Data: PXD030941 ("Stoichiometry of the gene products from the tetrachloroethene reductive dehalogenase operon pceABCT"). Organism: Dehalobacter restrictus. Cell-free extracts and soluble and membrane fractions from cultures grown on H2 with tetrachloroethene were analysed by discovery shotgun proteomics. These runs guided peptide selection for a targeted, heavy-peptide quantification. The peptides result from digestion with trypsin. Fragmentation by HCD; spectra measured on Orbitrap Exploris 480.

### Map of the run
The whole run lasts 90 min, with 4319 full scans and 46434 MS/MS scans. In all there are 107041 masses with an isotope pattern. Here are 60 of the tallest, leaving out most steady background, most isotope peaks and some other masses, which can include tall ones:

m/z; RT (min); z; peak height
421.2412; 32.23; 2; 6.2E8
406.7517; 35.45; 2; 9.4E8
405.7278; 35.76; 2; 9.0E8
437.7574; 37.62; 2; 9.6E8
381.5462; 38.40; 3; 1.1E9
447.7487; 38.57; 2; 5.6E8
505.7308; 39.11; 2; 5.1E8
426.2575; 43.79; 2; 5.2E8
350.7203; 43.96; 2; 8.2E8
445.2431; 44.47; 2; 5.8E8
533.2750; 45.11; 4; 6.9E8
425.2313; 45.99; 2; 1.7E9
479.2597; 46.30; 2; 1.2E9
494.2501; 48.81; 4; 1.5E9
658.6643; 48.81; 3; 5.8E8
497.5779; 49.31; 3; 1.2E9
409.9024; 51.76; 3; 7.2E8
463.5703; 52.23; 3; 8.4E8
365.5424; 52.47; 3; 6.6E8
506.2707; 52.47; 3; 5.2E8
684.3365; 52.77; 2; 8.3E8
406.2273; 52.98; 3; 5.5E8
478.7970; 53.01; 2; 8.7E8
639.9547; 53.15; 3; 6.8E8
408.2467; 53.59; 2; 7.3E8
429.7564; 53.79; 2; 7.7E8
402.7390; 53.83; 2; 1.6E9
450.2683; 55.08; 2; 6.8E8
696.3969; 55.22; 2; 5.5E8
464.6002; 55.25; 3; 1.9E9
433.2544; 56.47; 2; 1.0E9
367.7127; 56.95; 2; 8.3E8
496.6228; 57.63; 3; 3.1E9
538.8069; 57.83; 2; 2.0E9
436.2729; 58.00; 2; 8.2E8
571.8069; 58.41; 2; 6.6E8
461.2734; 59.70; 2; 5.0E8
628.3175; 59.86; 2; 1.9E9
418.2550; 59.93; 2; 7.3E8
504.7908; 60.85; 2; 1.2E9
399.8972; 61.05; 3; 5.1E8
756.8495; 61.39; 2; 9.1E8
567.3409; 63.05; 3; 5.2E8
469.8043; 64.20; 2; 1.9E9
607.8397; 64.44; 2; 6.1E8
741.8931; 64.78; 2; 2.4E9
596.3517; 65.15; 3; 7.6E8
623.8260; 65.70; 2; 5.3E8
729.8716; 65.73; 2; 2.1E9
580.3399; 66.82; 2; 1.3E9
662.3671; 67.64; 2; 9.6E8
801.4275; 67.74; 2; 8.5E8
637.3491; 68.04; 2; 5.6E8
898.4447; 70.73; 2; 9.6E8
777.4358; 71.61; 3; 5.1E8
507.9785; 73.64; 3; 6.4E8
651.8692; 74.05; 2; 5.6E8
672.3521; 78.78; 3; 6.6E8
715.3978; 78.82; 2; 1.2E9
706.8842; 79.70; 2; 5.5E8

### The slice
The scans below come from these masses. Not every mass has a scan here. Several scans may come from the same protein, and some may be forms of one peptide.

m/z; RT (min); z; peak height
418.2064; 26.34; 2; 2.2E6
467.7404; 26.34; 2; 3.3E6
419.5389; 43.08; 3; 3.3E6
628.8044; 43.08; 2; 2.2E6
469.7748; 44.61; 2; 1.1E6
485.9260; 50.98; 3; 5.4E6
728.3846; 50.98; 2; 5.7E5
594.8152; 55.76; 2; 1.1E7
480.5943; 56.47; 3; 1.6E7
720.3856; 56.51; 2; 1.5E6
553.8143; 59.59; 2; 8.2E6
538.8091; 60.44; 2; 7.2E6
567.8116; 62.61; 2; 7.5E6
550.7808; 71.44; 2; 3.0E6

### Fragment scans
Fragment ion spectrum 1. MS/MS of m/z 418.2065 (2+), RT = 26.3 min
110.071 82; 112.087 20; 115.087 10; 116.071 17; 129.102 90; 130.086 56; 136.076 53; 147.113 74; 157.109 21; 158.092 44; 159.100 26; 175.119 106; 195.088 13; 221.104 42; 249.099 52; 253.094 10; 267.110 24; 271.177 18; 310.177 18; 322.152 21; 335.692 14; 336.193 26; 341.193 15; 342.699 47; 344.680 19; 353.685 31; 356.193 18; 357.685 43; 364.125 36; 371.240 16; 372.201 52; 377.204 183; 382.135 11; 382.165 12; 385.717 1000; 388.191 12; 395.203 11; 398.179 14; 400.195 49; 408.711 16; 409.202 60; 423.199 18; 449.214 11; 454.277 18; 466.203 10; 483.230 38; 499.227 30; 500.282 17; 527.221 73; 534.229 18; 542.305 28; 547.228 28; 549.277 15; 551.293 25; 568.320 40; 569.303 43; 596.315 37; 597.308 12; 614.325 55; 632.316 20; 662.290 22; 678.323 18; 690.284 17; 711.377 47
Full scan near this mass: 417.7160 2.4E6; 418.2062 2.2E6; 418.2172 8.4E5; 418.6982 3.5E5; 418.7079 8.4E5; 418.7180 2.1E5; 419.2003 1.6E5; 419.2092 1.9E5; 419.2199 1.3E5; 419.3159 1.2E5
Shortlist:
- EHDLGHK | 98%
From: Uncharacterized protein (GQ588_01995, A0A857DF58)
Peak labels: y1 = 147.11; y3 = 341.19; y4 = 454.28; y5 = 569.30; y6++ = 353.69; b2 = 267.11; b3 = 382.14; y1-H2O = 129.10; y1-NH3 = 130.09; y5-H2O = 551.29; y6-H2O++ = 344.68; b2-H2O = 249.10; b3-H2O = 364.13; b5-H2O = 534.23; precursor-H2O++ = 409.20; imm H = 110.07

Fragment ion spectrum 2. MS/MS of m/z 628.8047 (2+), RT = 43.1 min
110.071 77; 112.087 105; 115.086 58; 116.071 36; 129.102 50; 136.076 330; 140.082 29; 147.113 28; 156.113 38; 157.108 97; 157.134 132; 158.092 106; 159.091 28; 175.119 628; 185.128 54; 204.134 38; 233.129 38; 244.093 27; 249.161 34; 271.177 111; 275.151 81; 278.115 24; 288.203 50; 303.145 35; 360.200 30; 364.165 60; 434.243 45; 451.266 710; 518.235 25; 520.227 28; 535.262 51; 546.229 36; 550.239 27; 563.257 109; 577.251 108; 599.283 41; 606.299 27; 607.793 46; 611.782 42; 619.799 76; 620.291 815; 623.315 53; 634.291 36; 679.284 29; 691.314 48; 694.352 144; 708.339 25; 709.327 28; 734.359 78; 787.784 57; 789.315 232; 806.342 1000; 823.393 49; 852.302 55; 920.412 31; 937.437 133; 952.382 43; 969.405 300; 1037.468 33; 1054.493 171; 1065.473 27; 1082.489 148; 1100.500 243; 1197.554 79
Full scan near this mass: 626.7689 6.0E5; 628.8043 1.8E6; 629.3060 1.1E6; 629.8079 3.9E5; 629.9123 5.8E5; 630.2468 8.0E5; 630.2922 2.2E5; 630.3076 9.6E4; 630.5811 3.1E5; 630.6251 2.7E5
Shortlist:
- RYNEAGDYLR | 99%
From: DUF2007 domain-containing protein (GQ588_09670, A0A857DK57)
Peak labels: y1 = 175.12; y2 = 288.20; y3 = 451.27; y5 = 623.32; y6 = 694.35; y7 = 823.39; y8 = 937.44; y9 = 1100.50; b4 = 563.26; b5 = 634.29; b6 = 691.31; b7 = 806.34; b8 = 969.41; b9 = 1082.49; y1-H2O = 157.11; y1-NH3 = 158.09; y2-NH3 = 271.18; y3-NH3 = 434.24; y8-NH3 = 920.41; b2-NH3 = 303.15; b4-NH3 = 546.23; b7-NH3 = 789.32; b8-NH3 = 952.38; b9-NH3 = 1065.47; a4 = 535.26; a5 = 606.30; a9 = 1054.49; precursor-H2O++ = 619.80; precursor-NH3++ = 620.29; internal NE = 244.09; internal YN = 278.12; imm R-NH3 = 112.09; imm Y = 136.08

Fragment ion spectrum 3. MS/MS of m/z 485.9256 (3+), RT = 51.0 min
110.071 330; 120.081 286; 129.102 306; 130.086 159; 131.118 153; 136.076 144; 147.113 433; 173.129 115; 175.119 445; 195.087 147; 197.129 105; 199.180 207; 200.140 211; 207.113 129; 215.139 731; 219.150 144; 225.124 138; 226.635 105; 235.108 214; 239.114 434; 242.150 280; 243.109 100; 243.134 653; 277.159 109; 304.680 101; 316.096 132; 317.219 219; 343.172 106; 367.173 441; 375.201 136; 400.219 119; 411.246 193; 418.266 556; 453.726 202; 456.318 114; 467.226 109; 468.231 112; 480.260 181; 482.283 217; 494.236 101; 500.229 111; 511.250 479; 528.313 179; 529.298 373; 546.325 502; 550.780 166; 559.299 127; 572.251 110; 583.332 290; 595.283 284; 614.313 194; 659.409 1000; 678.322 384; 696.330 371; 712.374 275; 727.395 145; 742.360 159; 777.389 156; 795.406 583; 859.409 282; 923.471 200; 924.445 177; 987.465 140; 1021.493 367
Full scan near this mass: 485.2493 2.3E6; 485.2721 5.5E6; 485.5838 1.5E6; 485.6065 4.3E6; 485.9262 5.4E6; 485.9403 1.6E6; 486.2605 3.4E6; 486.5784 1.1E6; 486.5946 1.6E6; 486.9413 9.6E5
Shortlist:
- IEILQM(+15.99)ETAHVR | 99%
From: Uncharacterized protein (GQ588_01995, A0A857DF58)
Peak labels: y1 = 175.12; y3 = 411.25; y4 = 482.28; y5 = 583.33; y6 = 712.37; y7 = 859.41; y8 = 987.47; y8++ = 494.24; y9++ = 550.78; b2 = 243.13; y7-CH4SO = 795.41; y8-CH4SO = 923.47; b2-H2O = 225.12; a2 = 215.14; imm H = 110.07
Probable co-eluting peptide: THQIDTVIQTGIK, 3+, precursor 485.27. Ions: y1 = 147.11; b2 = 239.11; y3 = 317.22; b3 = 367.17; y4 = 418.27; b4 = 480.26; y5 = 546.33; b5 = 595.28; y6 = 659.41; b6 = 696.33

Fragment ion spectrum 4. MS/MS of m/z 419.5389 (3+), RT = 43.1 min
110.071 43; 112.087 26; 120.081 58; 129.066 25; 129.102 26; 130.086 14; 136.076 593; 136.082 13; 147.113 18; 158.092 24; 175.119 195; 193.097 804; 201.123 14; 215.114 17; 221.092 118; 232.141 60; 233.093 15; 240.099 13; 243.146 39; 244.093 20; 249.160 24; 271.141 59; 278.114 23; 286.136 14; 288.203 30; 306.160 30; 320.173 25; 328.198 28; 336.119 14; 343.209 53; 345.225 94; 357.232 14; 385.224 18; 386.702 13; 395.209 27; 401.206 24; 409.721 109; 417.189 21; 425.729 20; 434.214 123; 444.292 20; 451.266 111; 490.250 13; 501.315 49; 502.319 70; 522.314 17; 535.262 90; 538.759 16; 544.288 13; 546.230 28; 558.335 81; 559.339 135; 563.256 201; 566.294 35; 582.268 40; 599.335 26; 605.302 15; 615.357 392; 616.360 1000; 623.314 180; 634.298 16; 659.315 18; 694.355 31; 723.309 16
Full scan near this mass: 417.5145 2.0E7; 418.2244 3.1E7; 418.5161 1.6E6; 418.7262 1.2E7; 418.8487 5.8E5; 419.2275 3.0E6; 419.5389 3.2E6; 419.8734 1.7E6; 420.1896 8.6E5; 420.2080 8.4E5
Same neutral mass as scan 2, at another charge and at about the same time. Shared peaks include that scan's b4, b5, y1, y2, y3, y5 and y6.
Shortlist:
- RYNEAGDYLR | 99%
From: DUF2007 domain-containing protein (GQ588_09670, A0A857DK57)
Peak labels: y1 = 175.12; y2 = 288.20; y3 = 451.27; y4 = 566.29; y5 = 623.31; y6 = 694.36; b2 = 320.17; b3 = 434.21; b4 = 563.26; b5 = 634.30; y1-NH3 = 158.09; y5-H2O = 605.30; b3-NH3 = 417.19; b4-NH3 = 546.23; a4 = 535.26; internal AGD = 244.09; internal GDY = 336.12; imm R-NH3 = 112.09; imm Y = 136.08
Probable co-eluting peptide: GYGGGVIGR, 2+, precursor 418.23. Ions: b2 = 221.09; y2 = 232.14; b3 = 278.11; y3 = 345.23; y4 = 444.29; y5 = 501.32; y6 = 558.34; y7 = 615.36

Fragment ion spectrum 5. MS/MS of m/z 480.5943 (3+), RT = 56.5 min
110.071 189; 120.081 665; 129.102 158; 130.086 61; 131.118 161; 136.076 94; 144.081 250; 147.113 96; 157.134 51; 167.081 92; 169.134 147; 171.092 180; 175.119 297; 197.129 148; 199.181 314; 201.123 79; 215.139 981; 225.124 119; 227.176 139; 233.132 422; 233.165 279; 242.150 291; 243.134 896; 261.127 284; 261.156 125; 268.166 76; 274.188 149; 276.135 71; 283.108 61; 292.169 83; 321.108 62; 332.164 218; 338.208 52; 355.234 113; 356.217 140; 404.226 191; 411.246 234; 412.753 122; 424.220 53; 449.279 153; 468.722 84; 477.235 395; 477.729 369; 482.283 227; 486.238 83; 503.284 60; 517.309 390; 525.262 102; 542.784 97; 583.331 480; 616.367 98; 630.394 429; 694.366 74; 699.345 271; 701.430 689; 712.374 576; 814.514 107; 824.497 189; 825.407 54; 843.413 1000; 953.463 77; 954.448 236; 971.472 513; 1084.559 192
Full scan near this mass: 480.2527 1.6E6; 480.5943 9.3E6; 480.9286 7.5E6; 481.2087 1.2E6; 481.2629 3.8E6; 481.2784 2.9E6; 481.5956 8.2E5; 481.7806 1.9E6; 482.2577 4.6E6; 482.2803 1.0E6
Compared with scan 3, this peptide measures about 15.99 Da lighter. Shared peaks include scan 3's b2, y1, y3, y4, y5 and y6. Shifted by that mass, divided by the ion's charge: that scan's y7 to 843.41, y8 to 971.47, y8++ to 486.24, y9++ to 542.78.
Shortlist:
- IEILQMETAHVR | 99%
From: Uncharacterized protein (GQ588_01995, A0A857DF58)
Peak labels: y1 = 175.12; y2 = 274.19; y3 = 411.25; y4 = 482.28; y5 = 583.33; y5++ = 292.17; y6 = 712.37; y7 = 843.41; y8 = 971.47; y8++ = 486.24; y9 = 1084.56; y9++ = 542.78; b2 = 243.13; b3 = 356.22; y4-NH3++ = 233.13; y6-H2O = 694.37; y7-H2O = 825.41; y8-H2O = 953.46; y8-NH3 = 954.45; y8-H2O++ = 477.24; y8-NH3++ = 477.73; b2-H2O = 225.12; b3-H2O = 338.21; a2 = 215.14; internal IL-CO = 199.18; internal IL = 227.18; internal LQ = 242.15; internal ILQ = 355.23; imm H = 110.07

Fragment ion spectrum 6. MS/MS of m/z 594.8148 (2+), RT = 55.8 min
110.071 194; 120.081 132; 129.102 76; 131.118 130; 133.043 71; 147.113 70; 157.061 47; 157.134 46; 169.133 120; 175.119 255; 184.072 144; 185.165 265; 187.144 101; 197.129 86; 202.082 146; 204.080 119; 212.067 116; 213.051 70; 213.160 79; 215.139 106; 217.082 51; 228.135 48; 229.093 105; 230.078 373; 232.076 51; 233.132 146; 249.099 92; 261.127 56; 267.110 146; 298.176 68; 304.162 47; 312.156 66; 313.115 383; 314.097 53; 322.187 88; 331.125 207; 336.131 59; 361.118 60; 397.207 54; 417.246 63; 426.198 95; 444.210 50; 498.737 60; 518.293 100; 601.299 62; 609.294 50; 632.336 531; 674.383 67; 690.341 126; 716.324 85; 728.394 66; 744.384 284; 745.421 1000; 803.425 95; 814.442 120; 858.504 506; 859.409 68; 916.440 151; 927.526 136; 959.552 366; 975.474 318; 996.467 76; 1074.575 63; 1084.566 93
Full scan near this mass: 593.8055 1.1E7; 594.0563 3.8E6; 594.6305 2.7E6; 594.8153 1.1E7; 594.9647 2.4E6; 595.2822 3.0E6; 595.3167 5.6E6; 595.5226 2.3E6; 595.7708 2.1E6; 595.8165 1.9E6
Shortlist:
- NDTIINTLER | 99%
From: Uncharacterized protein (GQ588_01995, A0A857DF58)
Peak labels: y1 = 175.12; y2 = 304.16; y3 = 417.25; y4 = 518.29; y5 = 632.34; y6 = 745.42; y7 = 858.50; y8 = 959.55; y9 = 1074.58; b2 = 230.08; b3 = 331.13; b4 = 444.21; y6-NH3 = 728.39; b2-H2O = 212.07; b2-NH3 = 213.05; b3-H2O = 313.12; b3-NH3 = 314.10; b4-H2O = 426.20; a2 = 202.08; internal TI-CO = 187.14; internal TI-H2O = 197.13; internal TI = 215.14; internal DT = 217.08; internal IN = 228.14

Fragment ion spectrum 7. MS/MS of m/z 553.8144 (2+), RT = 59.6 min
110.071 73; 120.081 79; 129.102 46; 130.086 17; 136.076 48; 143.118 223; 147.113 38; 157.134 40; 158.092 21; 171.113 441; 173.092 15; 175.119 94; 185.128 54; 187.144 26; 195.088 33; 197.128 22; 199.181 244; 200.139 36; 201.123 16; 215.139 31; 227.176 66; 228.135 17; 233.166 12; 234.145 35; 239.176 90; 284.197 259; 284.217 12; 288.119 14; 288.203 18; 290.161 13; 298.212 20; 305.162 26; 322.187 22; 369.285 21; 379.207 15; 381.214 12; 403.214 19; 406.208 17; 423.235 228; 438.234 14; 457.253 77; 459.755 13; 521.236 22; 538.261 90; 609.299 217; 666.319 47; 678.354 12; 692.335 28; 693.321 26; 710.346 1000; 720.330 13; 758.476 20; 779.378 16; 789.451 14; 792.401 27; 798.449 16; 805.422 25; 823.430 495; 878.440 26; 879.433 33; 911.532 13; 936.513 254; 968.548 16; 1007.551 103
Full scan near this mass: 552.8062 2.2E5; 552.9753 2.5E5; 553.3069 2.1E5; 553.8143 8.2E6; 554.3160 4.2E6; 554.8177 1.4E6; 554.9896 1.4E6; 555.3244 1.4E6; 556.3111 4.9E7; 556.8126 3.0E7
Shortlist:
- VALITADTFR | 99%
From: Flagellar biosynthesis protein FlhF (flhF, A0A857DJX5)
Peak labels: y1 = 175.12; y2 = 322.19; y3 = 423.24; y4 = 538.26; y5 = 609.30; y6 = 710.35; y7 = 823.43; y8 = 936.51; y9 = 1007.55; b2 = 171.11; b3 = 284.20; y1-NH3 = 158.09; y2-NH3 = 305.16; y3-NH3 = 406.21; y4-NH3 = 521.24; y6-H2O = 692.34; y6-NH3 = 693.32; y7-H2O = 805.42; y7-H2O++ = 403.21; y8-H2O++ = 459.76; a2 = 143.12; internal AL-CO = 157.13; internal TA = 173.09; internal AL = 185.13; internal IT-CO = 187.14; internal IT-H2O = 197.13; internal LI-CO = 199.18; internal IT = 215.14; internal LI = 227.18; internal TAD = 288.12; internal ALI = 298.21; imm F = 120.08

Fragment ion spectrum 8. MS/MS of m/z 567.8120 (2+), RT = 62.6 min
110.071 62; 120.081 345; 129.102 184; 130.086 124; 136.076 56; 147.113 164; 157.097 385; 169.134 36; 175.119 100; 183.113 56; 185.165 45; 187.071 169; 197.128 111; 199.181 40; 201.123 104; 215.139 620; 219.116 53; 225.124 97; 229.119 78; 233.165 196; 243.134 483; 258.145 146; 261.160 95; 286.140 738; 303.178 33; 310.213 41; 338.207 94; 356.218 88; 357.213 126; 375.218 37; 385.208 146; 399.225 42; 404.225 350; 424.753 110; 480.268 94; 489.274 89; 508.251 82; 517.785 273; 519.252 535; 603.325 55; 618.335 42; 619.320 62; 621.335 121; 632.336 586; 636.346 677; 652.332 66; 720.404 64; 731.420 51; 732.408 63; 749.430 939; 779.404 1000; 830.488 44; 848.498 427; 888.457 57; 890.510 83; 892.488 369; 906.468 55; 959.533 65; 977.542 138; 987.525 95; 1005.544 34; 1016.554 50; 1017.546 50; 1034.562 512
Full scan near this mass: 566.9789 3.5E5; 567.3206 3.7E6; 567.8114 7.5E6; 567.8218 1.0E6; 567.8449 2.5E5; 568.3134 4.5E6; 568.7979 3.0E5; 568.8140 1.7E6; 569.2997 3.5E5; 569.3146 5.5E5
Shortlist:
- ELIFIDTAGR | 99%
From: Flagellar biosynthesis protein FlhF (flhF, A0A857DJX5)
Peak labels: y1 = 175.12; y3 = 303.18; y4 = 404.23; y5 = 519.25; y6 = 632.34; y7 = 779.40; y8 = 892.49; b2 = 243.13; b3 = 356.22; b2-H2O = 225.12; b3-H2O = 338.21; a2 = 215.14; internal IFID = 489.27; imm F = 120.08

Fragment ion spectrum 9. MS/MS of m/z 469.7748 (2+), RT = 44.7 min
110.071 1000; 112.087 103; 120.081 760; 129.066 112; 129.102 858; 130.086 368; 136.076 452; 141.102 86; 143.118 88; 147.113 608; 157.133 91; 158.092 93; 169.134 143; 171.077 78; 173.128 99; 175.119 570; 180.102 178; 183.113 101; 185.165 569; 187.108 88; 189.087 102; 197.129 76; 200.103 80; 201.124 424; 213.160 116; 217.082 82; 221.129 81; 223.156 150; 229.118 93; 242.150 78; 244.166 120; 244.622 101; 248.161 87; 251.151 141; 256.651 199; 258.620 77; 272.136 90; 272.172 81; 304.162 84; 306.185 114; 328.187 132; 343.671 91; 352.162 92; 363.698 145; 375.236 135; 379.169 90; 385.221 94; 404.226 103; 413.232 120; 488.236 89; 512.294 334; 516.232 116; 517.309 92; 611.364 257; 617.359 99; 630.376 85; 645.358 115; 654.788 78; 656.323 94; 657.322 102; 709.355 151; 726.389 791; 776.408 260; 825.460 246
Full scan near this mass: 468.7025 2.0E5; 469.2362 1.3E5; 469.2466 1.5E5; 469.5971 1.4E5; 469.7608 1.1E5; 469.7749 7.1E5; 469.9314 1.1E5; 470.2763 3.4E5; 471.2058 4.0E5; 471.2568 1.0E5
Shortlist:
- IVDVHISR | 99%
From: Stage 0 sporulation protein A homolog (GQ588_13880, A0A857DMI4)
Peak labels: y1 = 175.12; y3 = 375.24; y4 = 512.29; y4++ = 256.65; y5 = 611.36; y5++ = 306.19; y6 = 726.39; y6++ = 363.70; y7 = 825.46; y7++ = 413.23; b2 = 213.16; b3 = 328.19; y1-NH3 = 158.09; y7-H2O++ = 404.23; a2 = 185.17; internal DVH = 352.16; imm H = 110.07; imm R-NH3 = 112.09

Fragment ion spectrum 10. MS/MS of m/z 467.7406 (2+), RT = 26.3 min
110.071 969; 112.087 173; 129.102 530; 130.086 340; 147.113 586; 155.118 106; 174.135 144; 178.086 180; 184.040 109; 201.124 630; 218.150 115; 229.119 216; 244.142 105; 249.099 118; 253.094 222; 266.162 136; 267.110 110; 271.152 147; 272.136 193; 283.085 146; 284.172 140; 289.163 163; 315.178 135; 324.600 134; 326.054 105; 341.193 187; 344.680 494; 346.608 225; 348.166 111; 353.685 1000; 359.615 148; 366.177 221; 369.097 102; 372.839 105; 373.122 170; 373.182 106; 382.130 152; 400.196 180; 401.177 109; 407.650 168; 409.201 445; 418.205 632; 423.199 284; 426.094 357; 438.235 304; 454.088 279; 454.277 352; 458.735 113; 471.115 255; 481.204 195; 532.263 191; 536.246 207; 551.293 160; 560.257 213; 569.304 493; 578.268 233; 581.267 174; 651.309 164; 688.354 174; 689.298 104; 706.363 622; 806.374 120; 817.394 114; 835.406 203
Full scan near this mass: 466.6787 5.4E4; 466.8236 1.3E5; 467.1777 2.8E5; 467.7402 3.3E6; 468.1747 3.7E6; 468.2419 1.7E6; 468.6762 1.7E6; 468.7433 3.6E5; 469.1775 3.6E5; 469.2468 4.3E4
Relative to scan 1, this peptide measures about 99.07 Da heavier. The two peak together, so the shorter may have broken off the longer in the ion source. The peaks in common include that scan's y1, y3, y4, y5 and y6++. Shifted by that mass: scan 1's b2 to 366.18 (b3 here), b3 to 481.20 (b4 here).
Shortlist:
- VEHDLGHK | 99%
From: Uncharacterized protein (GQ588_01995, A0A857DF58)
Peak labels: y1 = 147.11; y2 = 284.17; y3 = 341.19; y4 = 454.28; y5 = 569.30; y6 = 706.36; y6++ = 353.69; y7 = 835.41; y7++ = 418.21; b2 = 229.12; b3 = 366.18; b4 = 481.20; b6 = 651.31; y1-H2O = 129.10; y1-NH3 = 130.09; y2-H2O = 266.16; y5-H2O = 551.29; y6-H2O = 688.35; y6-H2O++ = 344.68; y7-H2O = 817.39; y7-H2O++ = 409.20; b3-H2O = 348.17; a2 = 201.12; precursor-H2O++ = 458.74; internal EH-H2O = 249.10; internal HD = 253.09; internal EH = 267.11; internal HDLG = 423.20; imm H = 110.07

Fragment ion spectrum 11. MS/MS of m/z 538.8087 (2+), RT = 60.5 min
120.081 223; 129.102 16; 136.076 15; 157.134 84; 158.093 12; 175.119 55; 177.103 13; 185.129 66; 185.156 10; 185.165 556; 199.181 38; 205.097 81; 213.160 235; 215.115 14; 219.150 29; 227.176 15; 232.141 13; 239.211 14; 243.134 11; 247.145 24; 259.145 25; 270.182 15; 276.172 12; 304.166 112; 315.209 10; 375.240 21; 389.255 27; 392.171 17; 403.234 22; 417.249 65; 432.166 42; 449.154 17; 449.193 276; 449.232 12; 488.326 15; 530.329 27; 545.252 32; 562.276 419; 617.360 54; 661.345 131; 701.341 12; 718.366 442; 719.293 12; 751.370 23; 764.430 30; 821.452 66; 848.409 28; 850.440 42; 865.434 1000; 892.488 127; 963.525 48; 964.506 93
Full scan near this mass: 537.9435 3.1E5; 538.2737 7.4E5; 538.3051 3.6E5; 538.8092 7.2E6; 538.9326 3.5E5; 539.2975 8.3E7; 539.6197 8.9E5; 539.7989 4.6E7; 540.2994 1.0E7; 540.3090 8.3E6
Shortlist:
- LAAGFSIIER | 99%
From: Flagellar biosynthesis protein FlhF (flhF, A0A857DJX5)
Peak labels: y1 = 175.12; y3 = 417.25; y4 = 530.33; y5 = 617.36; y6 = 764.43; y7 = 821.45; y8 = 892.49; y9 = 963.53; b2 = 185.13; y1-NH3 = 158.09; a2 = 157.13; imm F = 120.08
Probable co-eluting peptide: IVFGVIGC(+57.02)GR, 2+, precursor 539.30. Ions: b2 = 213.16; y2 = 232.14; y3 = 392.17; y4 = 449.19; y5 = 562.28; y6 = 661.35; y7 = 718.37; y8 = 865.43; y9 = 964.51

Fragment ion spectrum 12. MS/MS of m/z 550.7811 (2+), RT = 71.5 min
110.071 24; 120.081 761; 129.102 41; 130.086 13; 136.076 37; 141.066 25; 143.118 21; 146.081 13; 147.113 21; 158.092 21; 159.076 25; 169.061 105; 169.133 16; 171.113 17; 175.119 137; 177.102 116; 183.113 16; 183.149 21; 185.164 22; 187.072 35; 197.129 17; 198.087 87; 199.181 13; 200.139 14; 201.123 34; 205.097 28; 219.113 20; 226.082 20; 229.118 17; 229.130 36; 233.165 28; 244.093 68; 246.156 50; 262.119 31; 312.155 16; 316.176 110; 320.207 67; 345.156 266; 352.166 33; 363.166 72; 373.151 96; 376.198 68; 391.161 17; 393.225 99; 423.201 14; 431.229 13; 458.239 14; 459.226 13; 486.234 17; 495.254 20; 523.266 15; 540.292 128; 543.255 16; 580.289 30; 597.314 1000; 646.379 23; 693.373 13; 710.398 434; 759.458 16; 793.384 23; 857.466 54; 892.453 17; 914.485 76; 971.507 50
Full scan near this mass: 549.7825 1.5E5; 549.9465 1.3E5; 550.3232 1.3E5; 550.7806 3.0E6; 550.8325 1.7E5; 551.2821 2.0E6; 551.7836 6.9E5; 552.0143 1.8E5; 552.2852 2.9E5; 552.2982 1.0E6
Shortlist:
- EGGFLGFFAR | 99%
From: Flagellar biosynthesis protein FlhF (flhF, A0A857DJX5)
Peak labels: y1 = 175.12; y2 = 246.16; y3 = 393.23; y4 = 540.29; y5 = 597.31; y6 = 710.40; y7 = 857.47; y8 = 914.49; y9 = 971.51; b2 = 187.07; b3 = 244.09; b4 = 391.16; y1-NH3 = 158.09; y2-NH3 = 229.13; y3-NH3 = 376.20; y4-NH3 = 523.27; y5-NH3 = 580.29; y6-NH3 = 693.37; b2-H2O = 169.06; b3-H2O = 226.08; b4-H2O = 373.15; b5-H2O = 486.23; b6-H2O = 543.26; a2 = 159.08; a4 = 363.17; internal LG-CO = 143.12; internal LG = 171.11; internal GF-CO = 177.10; internal GF = 205.10; internal FA = 219.11; internal GGF = 262.12; internal GFF = 352.17; internal GFFA = 423.20; imm F = 120.08

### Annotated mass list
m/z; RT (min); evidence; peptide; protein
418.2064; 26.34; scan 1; EHDLGHK; Uncharacterized protein (A0A857DF58)
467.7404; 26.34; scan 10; VEHDLGHK; Uncharacterized protein (A0A857DF58)
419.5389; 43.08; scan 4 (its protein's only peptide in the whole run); RYNEAGDYLR; DUF2007 domain-containing protein (A0A857DK57) (rests on one peptide)
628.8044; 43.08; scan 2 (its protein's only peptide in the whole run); RYNEAGDYLR; DUF2007 domain-containing protein (A0A857DK57) (rests on one peptide)
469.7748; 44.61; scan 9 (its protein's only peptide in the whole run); IVDVHISR; Stage 0 sporulation protein A homolog (A0A857DMI4) (rests on one peptide)
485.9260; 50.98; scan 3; IEILQM(+15.99)ETAHVR; Uncharacterized protein (A0A857DF58)
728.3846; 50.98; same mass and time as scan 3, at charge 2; IEILQM(+15.99)ETAHVR; Uncharacterized protein (A0A857DF58)
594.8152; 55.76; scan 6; NDTIINTLER; Uncharacterized protein (A0A857DF58)
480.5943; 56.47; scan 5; IEILQMETAHVR; Uncharacterized protein (A0A857DF58)
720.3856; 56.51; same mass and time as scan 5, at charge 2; IEILQMETAHVR; Uncharacterized protein (A0A857DF58)
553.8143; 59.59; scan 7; VALITADTFR; flhF
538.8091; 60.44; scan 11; LAAGFSIIER; flhF
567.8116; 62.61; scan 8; ELIFIDTAGR; flhF
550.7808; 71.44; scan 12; EGGFLGFFAR; flhF

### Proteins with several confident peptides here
- Scans 1, 3, 5, 6 and 10: 4 peptides of Uncharacterized protein (GQ588_01995, A0A857DF58). These scans cover residues 38-45, 60-69 and 74-85 of its 88 residues.
- Scans 7, 8, 11 and 12: 4 peptides of Flagellar biosynthesis protein FlhF (flhF, A0A857DJX5). These scans cover residues 36-45, 220-229, 232-241 and 279-288 of its 396 residues.